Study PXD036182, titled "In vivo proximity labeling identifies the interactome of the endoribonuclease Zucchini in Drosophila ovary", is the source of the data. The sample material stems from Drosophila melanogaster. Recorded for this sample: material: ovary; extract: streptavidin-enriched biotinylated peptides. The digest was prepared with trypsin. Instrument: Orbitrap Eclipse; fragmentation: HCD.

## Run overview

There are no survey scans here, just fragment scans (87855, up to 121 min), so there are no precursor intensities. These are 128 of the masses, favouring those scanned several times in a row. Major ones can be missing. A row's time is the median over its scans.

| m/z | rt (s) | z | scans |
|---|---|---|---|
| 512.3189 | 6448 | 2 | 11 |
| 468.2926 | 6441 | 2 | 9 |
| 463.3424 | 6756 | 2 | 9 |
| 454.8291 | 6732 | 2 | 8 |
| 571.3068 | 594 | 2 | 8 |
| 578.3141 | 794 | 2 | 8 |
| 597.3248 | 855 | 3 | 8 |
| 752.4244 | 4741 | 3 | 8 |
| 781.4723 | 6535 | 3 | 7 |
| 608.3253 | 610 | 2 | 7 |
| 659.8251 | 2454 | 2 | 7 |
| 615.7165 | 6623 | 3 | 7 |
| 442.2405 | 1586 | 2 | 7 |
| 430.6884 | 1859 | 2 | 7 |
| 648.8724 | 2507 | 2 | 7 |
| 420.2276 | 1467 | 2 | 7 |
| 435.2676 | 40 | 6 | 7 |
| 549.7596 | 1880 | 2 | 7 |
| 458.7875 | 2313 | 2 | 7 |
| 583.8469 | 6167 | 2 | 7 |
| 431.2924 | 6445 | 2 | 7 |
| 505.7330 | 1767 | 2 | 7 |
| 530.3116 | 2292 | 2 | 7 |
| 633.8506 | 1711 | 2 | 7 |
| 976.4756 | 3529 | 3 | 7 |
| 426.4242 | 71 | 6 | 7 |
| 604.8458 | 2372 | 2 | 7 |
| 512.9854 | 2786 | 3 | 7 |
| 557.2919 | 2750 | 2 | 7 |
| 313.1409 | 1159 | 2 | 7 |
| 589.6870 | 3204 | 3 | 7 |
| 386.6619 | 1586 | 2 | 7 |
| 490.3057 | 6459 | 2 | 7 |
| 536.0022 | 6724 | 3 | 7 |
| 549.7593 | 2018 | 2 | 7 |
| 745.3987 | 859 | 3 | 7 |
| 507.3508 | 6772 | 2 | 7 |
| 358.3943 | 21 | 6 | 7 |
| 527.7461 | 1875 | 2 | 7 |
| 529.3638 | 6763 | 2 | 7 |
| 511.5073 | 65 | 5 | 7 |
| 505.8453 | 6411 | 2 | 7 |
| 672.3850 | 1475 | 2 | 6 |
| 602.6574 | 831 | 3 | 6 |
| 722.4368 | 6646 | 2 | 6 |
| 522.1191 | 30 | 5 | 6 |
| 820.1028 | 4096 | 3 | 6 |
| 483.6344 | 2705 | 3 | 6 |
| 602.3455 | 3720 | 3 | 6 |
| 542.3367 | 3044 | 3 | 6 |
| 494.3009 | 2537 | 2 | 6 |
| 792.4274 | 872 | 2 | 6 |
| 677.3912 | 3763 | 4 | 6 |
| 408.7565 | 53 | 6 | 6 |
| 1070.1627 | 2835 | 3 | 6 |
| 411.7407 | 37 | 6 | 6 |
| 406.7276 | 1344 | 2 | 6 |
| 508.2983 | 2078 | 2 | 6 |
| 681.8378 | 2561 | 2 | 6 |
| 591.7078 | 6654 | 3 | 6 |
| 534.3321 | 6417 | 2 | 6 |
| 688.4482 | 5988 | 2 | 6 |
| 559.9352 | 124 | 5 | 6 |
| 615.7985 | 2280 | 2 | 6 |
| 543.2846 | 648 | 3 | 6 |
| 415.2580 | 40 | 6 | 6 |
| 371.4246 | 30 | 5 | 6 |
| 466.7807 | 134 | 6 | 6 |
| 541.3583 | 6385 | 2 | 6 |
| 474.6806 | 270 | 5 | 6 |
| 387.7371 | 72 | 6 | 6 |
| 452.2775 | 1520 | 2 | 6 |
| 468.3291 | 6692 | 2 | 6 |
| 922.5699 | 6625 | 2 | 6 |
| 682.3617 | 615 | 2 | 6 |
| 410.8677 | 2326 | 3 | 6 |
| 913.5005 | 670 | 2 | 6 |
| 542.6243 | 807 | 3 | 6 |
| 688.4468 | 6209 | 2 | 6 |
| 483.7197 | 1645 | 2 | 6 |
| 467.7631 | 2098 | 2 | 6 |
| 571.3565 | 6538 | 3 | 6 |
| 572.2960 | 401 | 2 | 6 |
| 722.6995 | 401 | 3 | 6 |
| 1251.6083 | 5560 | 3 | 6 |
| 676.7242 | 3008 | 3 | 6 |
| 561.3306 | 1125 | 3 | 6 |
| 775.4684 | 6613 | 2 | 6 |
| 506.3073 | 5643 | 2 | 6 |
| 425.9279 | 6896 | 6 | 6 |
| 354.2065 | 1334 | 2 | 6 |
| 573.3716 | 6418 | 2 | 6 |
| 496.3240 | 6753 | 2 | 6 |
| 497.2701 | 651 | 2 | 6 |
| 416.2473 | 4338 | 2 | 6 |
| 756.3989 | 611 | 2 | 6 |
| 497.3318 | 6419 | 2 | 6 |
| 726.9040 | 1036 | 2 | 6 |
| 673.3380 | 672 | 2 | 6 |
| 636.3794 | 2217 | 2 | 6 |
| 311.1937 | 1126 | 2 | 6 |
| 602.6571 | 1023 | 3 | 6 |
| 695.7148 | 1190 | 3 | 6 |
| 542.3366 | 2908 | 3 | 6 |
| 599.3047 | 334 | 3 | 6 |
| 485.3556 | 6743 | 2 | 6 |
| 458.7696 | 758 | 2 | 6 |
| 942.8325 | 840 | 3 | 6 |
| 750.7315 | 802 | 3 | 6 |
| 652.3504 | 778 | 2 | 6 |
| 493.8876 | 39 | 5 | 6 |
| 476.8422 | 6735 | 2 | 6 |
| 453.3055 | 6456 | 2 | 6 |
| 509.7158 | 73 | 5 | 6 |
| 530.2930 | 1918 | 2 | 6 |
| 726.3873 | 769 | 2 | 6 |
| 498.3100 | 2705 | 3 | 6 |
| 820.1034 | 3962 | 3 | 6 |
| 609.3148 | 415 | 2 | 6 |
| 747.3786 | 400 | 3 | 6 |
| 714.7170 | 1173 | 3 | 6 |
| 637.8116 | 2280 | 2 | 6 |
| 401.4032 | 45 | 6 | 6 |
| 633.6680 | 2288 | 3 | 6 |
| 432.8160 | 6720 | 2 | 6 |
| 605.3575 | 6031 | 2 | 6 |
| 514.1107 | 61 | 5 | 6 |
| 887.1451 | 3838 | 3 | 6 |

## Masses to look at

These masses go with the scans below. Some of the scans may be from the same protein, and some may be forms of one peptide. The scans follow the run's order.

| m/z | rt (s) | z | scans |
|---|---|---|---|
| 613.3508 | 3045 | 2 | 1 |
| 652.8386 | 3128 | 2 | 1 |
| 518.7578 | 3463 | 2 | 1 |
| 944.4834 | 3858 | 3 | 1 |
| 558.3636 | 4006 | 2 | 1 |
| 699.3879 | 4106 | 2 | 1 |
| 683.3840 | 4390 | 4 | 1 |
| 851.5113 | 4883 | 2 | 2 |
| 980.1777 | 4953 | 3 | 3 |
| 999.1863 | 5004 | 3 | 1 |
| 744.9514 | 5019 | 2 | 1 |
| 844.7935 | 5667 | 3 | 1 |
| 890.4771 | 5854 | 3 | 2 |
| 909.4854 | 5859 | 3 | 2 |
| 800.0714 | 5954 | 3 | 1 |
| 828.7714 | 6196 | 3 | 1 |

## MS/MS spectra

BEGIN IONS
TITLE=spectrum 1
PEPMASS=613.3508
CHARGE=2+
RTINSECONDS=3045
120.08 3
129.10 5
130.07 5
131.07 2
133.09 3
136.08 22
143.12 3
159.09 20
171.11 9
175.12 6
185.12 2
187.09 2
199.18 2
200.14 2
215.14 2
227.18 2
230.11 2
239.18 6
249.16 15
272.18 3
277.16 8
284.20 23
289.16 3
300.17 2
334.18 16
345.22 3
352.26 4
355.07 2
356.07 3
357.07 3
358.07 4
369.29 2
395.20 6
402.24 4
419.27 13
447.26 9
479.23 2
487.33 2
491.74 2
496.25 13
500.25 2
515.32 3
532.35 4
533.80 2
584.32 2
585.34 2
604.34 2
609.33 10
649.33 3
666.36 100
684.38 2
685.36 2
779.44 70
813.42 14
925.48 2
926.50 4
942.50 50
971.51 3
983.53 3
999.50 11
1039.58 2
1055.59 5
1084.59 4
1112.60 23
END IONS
Peptide matches:
#1 LGLYLGLTGYR (prob. 0.99)
Protein: 3-hydroxyisobutyryl-CoA hydrolase, mitochondrial (Hibch, Q86BP1)
Annotation:
immonium Y 136.08
a2 143.12
b2 171.11
y1 175.12
int LT 215.14
int LY-28 249.16
int LY 277.16
b3 284.20
int GLY 334.18
y3 395.20
a4 419.27
b4 447.26
y4-17 479.23
y4 496.25
prec-18^2 604.34
y5 609.33
y6-17 649.33
y6 666.36
y7 779.44
y8-17 925.48
y8 942.50
y9 1055.59
y10 1112.60

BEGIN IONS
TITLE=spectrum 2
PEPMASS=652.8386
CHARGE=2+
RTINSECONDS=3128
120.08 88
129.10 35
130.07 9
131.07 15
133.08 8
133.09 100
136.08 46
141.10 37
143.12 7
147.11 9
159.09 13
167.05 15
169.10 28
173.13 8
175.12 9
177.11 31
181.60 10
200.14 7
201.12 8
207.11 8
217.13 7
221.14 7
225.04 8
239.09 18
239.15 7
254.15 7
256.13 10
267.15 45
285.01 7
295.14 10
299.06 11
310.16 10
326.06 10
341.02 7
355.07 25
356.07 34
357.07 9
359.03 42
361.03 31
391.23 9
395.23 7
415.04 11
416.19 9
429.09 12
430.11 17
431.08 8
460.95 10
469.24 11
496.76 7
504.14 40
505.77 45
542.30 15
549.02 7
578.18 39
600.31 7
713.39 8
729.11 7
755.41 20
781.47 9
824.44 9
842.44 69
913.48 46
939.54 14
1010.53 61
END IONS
Peptide matches:
#1 FFPASGGVFTFK (prob. 0.99)
Protein: LD46156p (CG10527, Q8MR08)
Annotation:
immonium F 120.08
y1-18 129.10
y1 147.11
int PAS 256.13
a2 267.15
b2 295.14
y3 395.23
int PASGGV 469.24
y10-18^2 496.76
y10^2 505.77
y4 542.30
y7 755.41
y8 842.44
y9 913.48
y10 1010.53

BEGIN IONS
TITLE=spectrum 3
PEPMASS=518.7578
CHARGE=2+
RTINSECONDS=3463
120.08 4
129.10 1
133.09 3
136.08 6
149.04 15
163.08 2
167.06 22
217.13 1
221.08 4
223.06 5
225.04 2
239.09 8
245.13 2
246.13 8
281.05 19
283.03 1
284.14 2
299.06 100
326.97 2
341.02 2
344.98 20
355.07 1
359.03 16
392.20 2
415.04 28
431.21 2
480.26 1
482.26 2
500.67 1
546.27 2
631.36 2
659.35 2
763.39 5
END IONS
Peptide matches:
#1 C(+57.02)IPWFWK (prob. 0.90)
Protein: Megalin, isoform A (mgl, A8JTM7)
Annotation:
immonium F 120.08
y1-18 129.10
a2 246.13
y3 480.26
y5 763.39

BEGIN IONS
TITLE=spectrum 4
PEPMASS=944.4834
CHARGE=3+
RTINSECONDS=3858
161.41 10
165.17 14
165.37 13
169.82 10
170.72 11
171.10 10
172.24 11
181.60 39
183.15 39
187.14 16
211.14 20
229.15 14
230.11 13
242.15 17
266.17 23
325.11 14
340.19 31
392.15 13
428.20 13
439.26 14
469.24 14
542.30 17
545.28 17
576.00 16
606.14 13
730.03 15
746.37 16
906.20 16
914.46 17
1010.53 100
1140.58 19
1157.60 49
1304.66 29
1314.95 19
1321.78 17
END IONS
Peptide matches:
#1 PIEVNTPDKLEYQFFPASGGVFTFK (prob. 0.90)
Protein: LD46156p (CG10527, Q8MR08)
Annotation:
a2 183.15
b2 211.14
b3 340.19
b4 439.26
int PASGGV 469.24
y4 542.30
int PDKLEY 746.37
y10 1010.53
y11-17 1140.58
y11 1157.60
y12 1304.66

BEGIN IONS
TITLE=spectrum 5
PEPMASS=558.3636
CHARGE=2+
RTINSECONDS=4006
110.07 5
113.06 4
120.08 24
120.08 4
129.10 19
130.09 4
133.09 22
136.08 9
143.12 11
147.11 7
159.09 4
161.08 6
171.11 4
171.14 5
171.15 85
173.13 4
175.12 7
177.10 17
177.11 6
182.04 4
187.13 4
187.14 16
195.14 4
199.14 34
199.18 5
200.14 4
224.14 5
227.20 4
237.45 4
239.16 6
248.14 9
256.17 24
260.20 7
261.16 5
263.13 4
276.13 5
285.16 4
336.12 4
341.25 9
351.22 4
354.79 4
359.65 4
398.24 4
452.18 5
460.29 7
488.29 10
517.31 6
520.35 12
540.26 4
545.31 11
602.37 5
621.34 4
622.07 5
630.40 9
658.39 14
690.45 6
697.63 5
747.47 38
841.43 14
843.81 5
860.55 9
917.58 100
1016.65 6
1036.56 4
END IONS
Peptide matches:
#1 VVGLGGIFLIK (prob. 0.99)
Protein: GH07301p (CT9987, Q9W0J9)
Annotation:
immonium F 120.08
y1-18 129.10
y1-17 130.09
int GL-28 143.12
y1 147.11
int GL 171.11
a2 171.15
b2 199.14
b3 256.17
y2 260.20
int IF 261.16
int GLGG 285.16
y4 520.35
y6 690.45
y7 747.47
y8 860.55
y9 917.58
y10 1016.65

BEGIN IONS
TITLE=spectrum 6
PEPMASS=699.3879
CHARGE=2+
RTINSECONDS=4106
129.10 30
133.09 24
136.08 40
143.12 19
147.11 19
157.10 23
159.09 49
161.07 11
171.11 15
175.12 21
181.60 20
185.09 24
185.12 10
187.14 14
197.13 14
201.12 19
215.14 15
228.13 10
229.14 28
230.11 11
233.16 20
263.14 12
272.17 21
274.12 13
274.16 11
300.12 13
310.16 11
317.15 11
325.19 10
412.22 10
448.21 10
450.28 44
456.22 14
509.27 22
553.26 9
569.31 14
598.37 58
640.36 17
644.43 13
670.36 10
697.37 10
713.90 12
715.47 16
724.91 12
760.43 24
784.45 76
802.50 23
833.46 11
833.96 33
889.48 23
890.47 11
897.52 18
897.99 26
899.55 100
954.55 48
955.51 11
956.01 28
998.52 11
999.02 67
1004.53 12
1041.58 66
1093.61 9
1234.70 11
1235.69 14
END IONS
Peptide matches:
#1 LGWSGLWGGLVPR (prob. 0.99)
Protein: a variant or close relative of Phosphate carrier protein, mitochondrial (Mpcp2, Q0E8E8)
Annotation:
a2 143.12
immonium W 159.09
b2 171.11
y1 175.12
int GGL 228.13
y2 272.17
y6 598.37
y7 784.45
y8 897.52
y9 954.55
y10 1041.58

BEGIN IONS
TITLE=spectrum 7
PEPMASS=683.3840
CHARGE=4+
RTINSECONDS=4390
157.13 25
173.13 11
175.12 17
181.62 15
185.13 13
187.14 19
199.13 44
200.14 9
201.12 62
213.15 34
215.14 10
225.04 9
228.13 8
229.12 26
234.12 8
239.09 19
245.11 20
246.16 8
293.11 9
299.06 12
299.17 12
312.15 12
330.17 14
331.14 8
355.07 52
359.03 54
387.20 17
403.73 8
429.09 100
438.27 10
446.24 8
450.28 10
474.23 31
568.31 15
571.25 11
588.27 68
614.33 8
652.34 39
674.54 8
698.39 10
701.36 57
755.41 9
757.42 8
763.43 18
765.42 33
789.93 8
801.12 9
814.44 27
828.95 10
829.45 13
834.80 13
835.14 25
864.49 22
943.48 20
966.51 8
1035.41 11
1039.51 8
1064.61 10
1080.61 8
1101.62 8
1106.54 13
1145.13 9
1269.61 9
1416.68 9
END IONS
Peptide matches:
#1 DLTLQEVQQRIKDVSLVLSDFKR (prob. 0.90)
Protein: LD11307p (Dmel\CG8545, A1Z909)
Annotation:
y1 175.12
a2 201.12
b2 229.12
b3-18 312.15
b3 330.17
y3 450.28
y5 652.34
y19^3 763.43
y6 765.42
y20^3 801.12
y21^3 834.80
y21^3 13C 835.14
y7 864.49
y9 1064.61
y18^2 1080.61

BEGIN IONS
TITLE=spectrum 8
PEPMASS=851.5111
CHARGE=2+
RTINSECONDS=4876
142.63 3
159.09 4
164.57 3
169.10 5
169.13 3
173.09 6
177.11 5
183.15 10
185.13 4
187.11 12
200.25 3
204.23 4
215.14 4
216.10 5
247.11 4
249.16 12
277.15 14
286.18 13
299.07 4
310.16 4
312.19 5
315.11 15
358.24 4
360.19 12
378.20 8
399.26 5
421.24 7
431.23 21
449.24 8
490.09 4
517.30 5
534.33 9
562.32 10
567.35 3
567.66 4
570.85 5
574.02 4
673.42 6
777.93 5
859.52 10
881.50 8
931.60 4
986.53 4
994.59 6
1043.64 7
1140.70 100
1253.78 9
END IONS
Peptide matches:
#1 YLTALPAISVVTNVLK (prob. 0.90)
Protein: ATP-binding cassette sub-family D member 3 (Abcd3, Q9VWC8)
Annotation:
int PA 169.10
int TA 173.09
int AL 185.13
int SV 187.11
int LT 215.14
int TN 216.10
a2 249.16
b2 277.15
int LTA 286.18
b3-18 360.19
b3 378.20
int LTAL 399.26
a4 421.24
b4-18 431.23
b4 449.24
a5 534.33
b5 562.32
int PAISVV 567.35
y11^2 570.85
y6 673.42
y8 859.52
y10 1043.64
y11 1140.70
y12 1253.78

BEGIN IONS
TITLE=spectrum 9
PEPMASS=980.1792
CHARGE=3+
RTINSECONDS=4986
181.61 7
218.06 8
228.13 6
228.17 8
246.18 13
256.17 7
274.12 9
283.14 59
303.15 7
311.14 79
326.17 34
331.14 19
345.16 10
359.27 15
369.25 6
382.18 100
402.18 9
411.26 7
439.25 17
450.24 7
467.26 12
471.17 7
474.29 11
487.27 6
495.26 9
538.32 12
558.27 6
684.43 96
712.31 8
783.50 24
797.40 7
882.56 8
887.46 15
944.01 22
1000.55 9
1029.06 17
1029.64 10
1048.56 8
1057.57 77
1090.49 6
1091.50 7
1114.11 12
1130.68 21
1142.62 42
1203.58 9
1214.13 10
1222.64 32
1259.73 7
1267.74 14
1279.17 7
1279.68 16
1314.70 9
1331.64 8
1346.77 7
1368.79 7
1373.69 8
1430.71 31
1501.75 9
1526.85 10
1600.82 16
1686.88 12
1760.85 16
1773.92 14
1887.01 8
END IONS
Peptide matches:
#1 YFALC(+57.02)GIGGILSC(+57.02)GTTHTFVVPLDLVK (prob. 0.99)
Protein: Phosphate carrier protein, mitochondrial (Mpcp2, Q0E8E8)
Annotation:
int C(+57.02)G 218.06
int GIG 228.13
y2-18 228.17
y2 246.18
int LC(+57.02) 274.12
a2 283.14
b2 311.14
int PLD 326.17
int LC(+57.02)G 331.14
int ALC(+57.02) 345.16
y3 359.27
b3 382.18
int ALC(+57.02)G 402.18
int PLDL 439.25
a4 467.26
y4 474.29
b4 495.26
int PLDLV 538.32
y6 684.43
b6 712.31
y7 783.50
y8 882.56
y16^2 887.46
y17^2 944.01
y18^2 1000.55
y19^2 1029.06
y9 1029.64
y20-18^2 1048.56
y20^2 1057.57
y21^2 1114.11
y10 1130.68
y22^2 1142.62
y23-17^2 1214.13
y23^2 1222.64
y11 1267.74
y24^2 1279.17
y24^2 13C 1279.68
y25^2 1314.70
y12 1368.79
y14 1526.85
y15 1686.88
y16 1773.92
y17 1887.01

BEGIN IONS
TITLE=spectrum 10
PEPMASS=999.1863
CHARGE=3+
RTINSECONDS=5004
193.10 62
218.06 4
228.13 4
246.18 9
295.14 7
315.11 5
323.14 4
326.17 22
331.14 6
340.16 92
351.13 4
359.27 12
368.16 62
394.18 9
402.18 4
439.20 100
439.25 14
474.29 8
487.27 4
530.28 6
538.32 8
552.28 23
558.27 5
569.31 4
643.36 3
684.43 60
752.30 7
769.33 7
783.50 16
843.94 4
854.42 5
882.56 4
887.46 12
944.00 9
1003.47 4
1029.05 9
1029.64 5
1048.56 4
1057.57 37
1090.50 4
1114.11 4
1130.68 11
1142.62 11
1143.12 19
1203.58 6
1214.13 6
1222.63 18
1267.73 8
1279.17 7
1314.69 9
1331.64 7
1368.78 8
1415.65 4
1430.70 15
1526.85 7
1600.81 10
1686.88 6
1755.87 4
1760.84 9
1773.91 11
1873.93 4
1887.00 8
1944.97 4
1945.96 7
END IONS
Compared with scan 9, this peptide measures about 57.02 Da heavier. Recurring here: scan 9's y17, y17^2, y19^2, y20^2, y21^2, y22^2, y24^2 and y25^2. Shifted by that mass: that scan's b2 to 368.16, b3 to 439.20, b4 to 552.28, b6 to 769.33.
Peptide matches:
#1 (+57.02)-YFALC(+57.02)GIGGILSC(+57.02)GTTHTFVVPLDLVK (prob. 0.70)
#2 anything else (prob. 0.30)
Protein: Phosphate carrier protein, mitochondrial (Mpcp2, Q0E8E8), if the peptide is right
Annotation:
a1 193.10
int C(+57.02)G 218.06
int GIG 228.13
y2 246.18
int PLD 326.17
int LC(+57.02)G 331.14
a2 340.16
y3 359.27
b2 368.16
int ALC(+57.02)G 402.18
b3 439.20
int PLDL 439.25
y4 474.29
int PLDLV 538.32
b4 552.28
y6 684.43
b6 769.33
y7 783.50
y15^2 843.94
y8 882.56
y16^2 887.46
y17^2 944.00
y19^2 1029.05
y9 1029.64
y20-18^2 1048.56
y20^2 1057.57
y21^2 1114.11
y10 1130.68
y22^2 1142.62
y22^2 13C 1143.12
y23-17^2 1214.13
b11 1222.63
y11 1267.73
y24^2 1279.17
y25^2 1314.69
y12 1368.78
y14 1526.85
y15 1686.88
y16 1773.91
y17 1887.00

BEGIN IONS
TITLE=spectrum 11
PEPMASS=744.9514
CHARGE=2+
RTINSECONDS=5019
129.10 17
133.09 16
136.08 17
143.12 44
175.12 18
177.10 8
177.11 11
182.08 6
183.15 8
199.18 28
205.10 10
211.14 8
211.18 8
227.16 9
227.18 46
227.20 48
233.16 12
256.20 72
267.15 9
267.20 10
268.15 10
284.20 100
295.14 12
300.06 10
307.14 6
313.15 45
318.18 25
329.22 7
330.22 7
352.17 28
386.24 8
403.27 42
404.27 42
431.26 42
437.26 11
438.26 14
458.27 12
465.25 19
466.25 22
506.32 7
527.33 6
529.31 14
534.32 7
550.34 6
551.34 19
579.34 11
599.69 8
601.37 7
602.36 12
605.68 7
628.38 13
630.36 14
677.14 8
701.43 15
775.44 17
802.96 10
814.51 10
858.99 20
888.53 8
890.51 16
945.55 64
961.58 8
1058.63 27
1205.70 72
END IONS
Peptide matches:
#1 (+57.02)-LIFIGLFVAPSVR (prob. 0.65)
#2 anything else (prob. 0.35)
Protein: Phosphatidylserine synthase (Pss, Q9VPD3), if the peptide is right
Annotation:
a1 143.12
y1 175.12
a2 256.20
b2 284.20
int FIG 318.18
a3 403.27
b3 431.26
y4 458.27
y5 529.31
b5 601.37
y6 628.38
y7 775.44
y8 888.53
y9 945.55
y10 1058.63
y11 1205.70

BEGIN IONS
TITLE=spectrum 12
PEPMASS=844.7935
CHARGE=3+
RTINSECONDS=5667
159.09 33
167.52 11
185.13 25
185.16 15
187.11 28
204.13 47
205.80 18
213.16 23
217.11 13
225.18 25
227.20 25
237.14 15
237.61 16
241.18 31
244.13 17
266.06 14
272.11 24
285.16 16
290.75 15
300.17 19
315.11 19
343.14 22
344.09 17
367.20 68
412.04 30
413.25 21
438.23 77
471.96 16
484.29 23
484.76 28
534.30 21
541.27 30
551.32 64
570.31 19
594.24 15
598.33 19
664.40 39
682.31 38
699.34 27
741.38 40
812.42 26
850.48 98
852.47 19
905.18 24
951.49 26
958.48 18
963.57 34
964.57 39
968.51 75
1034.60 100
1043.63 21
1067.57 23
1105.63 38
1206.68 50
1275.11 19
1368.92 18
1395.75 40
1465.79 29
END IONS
Peptide matches:
#1 LANNQSAIVGVAGMTAALWIIAYGK (prob. 0.99)
Protein: ATP-binding cassette sub-family D member 3 (Abcd3, Q9VWC8)
Annotation:
immonium W 159.09
b2 185.13
int IV-28 185.16
y2-17 187.11
y2 204.13
int IV 213.16
int TAA 244.13
int GVAG 285.16
int LW 300.17
y3 367.20
int LWI 413.25
y4 438.23
int ALWI 484.29
y5-17 534.30
b5 541.27
y5 551.32
y6 664.40
b7-17 682.31
b7 699.34
b8 812.42
y7 850.48
y17-17^2 852.47
b10-17 951.49
y8 963.57
y8 13C 964.57
b10 968.51
y9 1034.60
b11 1067.57
y10 1105.63
y11 1206.68
y14 1465.79

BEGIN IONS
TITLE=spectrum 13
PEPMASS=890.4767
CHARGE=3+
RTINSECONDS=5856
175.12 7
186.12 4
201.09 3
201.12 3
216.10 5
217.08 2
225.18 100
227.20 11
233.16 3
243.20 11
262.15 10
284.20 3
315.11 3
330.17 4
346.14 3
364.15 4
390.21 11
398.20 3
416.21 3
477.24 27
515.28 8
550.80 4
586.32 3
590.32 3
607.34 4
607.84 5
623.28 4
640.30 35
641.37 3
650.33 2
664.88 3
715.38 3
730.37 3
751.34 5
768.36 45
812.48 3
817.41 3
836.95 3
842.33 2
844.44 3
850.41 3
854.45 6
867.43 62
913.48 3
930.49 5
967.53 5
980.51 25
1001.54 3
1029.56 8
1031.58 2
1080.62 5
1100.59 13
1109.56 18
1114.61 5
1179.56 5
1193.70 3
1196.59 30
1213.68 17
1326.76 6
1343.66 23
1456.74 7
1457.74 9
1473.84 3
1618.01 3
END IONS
Peptide matches:
#1 GKTEVSQSIVALLFSEIVQYSQSR (prob. 0.99)
Protein: Trafficking protein particle complex subunit 5 (Trs31, Q7K2Q8)
Annotation:
y1 175.12
b2 186.12
int SI 201.12
int SQ 216.10
int SE 217.08
y2 262.15
int IVA 284.20
int TEV 330.17
int FSE-18 346.14
int FSE 364.15
y3 390.21
b4-18 398.20
b4 416.21
y4 477.24
b5 515.28
b11^2 550.80
b12^2 607.34
b12^2 13C 607.84
y5-17 623.28
y5 640.30
b7 730.37
y6-17 751.34
y6 768.36
b8 817.41
y7-17 850.41
y7 867.43
b9 930.49
y8 980.51
b10 1029.56
b11 1100.59
y9 1109.56
y10-17 1179.56
y10 1196.59
b12 1213.68
b13 1326.76
y11 1343.66
y12 1456.74
y12 13C 1457.74
b14 1473.84

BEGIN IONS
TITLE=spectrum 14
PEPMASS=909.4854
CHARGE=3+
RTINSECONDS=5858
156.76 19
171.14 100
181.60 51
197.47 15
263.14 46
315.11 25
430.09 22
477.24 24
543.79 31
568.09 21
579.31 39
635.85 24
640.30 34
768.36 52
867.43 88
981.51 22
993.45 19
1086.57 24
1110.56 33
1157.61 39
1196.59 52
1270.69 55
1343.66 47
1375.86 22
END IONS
Peptide matches: not identified

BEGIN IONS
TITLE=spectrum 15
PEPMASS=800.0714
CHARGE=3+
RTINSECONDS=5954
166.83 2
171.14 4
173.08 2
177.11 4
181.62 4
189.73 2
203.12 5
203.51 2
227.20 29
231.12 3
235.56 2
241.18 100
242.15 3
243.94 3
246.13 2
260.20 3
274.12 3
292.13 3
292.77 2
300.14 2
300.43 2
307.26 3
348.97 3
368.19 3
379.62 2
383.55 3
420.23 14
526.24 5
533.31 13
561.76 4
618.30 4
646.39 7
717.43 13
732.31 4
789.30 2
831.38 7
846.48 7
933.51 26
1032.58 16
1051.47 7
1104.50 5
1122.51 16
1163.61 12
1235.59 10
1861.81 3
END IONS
Peptide matches:
#1 VGTQC(+57.02)WVYGAIMVSEAILC(+57.02)IK (prob. 0.99)
Protein: Phosphatidylserine synthase (Pss, Q9VPD3)
Annotation:
int MV-28 203.12
int MV 231.12
int GAI 242.15
int LC(+57.02)-28 246.13
y2 260.20
int LC(+57.02) 274.12
int YGA 292.13
b4-18 368.19
y3 420.23
y4 533.31
y5 646.39
y6 717.43
b6 732.31
b7 831.38
y7 846.48
y8 933.51
y9 1032.58
b9 1051.47
b10-18 1104.50
b10 1122.51
y10 1163.61
b11 1235.59

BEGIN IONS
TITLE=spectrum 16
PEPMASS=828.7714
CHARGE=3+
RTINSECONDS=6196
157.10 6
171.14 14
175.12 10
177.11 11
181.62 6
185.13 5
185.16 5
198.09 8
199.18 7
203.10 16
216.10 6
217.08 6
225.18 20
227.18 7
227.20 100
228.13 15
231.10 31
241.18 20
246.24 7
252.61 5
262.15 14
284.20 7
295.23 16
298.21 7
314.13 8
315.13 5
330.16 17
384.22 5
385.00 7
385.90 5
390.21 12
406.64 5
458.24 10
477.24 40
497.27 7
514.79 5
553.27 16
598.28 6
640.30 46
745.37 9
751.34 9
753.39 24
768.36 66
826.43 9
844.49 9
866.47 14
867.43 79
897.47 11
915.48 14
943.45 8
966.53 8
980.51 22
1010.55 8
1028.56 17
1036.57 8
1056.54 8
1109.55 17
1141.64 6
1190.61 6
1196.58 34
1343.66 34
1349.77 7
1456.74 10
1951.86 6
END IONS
Against scan 13, the neutral mass is about 185.12 Da lighter. Recurring here: that scan's y5, y6, y7, y8, y9, y10, y11 and y12. Moved by the same mass: that scan's b4 to 231.10 (b2 here), b5 to 330.16 (b3 here), b9 to 745.37 (b7 here), b11 to 915.48 (b9 here), b12 to 1028.56 (b10 here).
Peptide matches:
#1 TEVSQSIVALLFSEIVQYSQSR (prob. 0.99)
Protein: Trafficking protein particle complex subunit 5 (Trs31, Q7K2Q8)
Annotation:
y1 175.12
int AL 185.13
int SQ-18 198.09
int LL-28 199.18
a2 203.10
int SQ 216.10
int SE 217.08
int LL 227.18
int VQ 228.13
b2 231.10
y2 262.15
int IVA 284.20
int ALL 298.21
b3 330.16
y3 390.21
y4 477.24
y5 640.30
b7 745.37
y6 768.36
b8-18 826.43
y7 867.43
b9-18 897.47
b9 915.48
y8 980.51
b10-18 1010.55
b10 1028.56
y9 1109.55
b11 1141.64
y10 1196.58
y11 1343.66
y12 1456.74

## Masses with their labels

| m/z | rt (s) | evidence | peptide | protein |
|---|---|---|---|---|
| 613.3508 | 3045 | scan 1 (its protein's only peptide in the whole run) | LGLYLGLTGYR | Hibch (rests on one peptide) |
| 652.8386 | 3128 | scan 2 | FFPASGGVFTFK | LD46156p (Q8MR08) |
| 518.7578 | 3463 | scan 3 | C(+57.02)IPWFWK | mgl |
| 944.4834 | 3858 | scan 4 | PIEVNTPDKLEYQFFPASGGVFTFK | LD46156p (Q8MR08) |
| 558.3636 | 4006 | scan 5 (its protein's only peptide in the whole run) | VVGLGGIFLIK | GH07301p (Q9W0J9) (rests on one peptide) |
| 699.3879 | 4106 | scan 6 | LGWSGLWGGLVPR | a variant or close relative of Mpcp2 |
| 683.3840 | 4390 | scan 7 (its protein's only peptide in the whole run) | DLTLQEVQQRIKDVSLVLSDFKR | LD11307p (A1Z909) (rests on one peptide) |
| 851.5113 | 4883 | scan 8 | YLTALPAISVVTNVLK | Abcd3 |
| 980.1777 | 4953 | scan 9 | YFALC(+57.02)GIGGILSC(+57.02)GTTHTFVVPLDLVK | Mpcp2 |
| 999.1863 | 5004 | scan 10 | (+57.02)-YFALC(+57.02)GIGGILSC(+57.02)GTTHTFVVPLDLVK (uncertain) | Mpcp2, if the peptide is right |
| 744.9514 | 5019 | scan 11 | (+57.02)-LIFIGLFVAPSVR (uncertain) | Pss, if the peptide is right |
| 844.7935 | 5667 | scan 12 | LANNQSAIVGVAGMTAALWIIAYGK | Abcd3 |
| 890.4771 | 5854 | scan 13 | GKTEVSQSIVALLFSEIVQYSQSR | Trs31 |
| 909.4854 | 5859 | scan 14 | unknown | - |
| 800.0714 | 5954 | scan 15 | VGTQC(+57.02)WVYGAIMVSEAILC(+57.02)IK | Pss |
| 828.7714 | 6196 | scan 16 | TEVSQSIVALLFSEIVQYSQSR | Trs31 |

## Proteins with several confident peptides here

- Scans 2 and 4: 2 peptides of LD46156p (CG10527, Q8MR08). These scans cover residues 14-38 of its 308 residues.
- Scans 6 and 9: 2 peptides of Phosphate carrier protein, mitochondrial (Mpcp2, Q0E8E8) or of its close relatives. Scan 10 may belong here too.
- Scans 8 and 12: 2 peptides of ATP-binding cassette sub-family D member 3 (Abcd3, Q9VWC8). These scans cover residues 8-32 and 133-148 of its 665 residues.
- Scans 13 and 16: 2 peptides of Trafficking protein particle complex subunit 5 (Trs31, Q7K2Q8). These scans cover residues 26-49 of its 194 residues.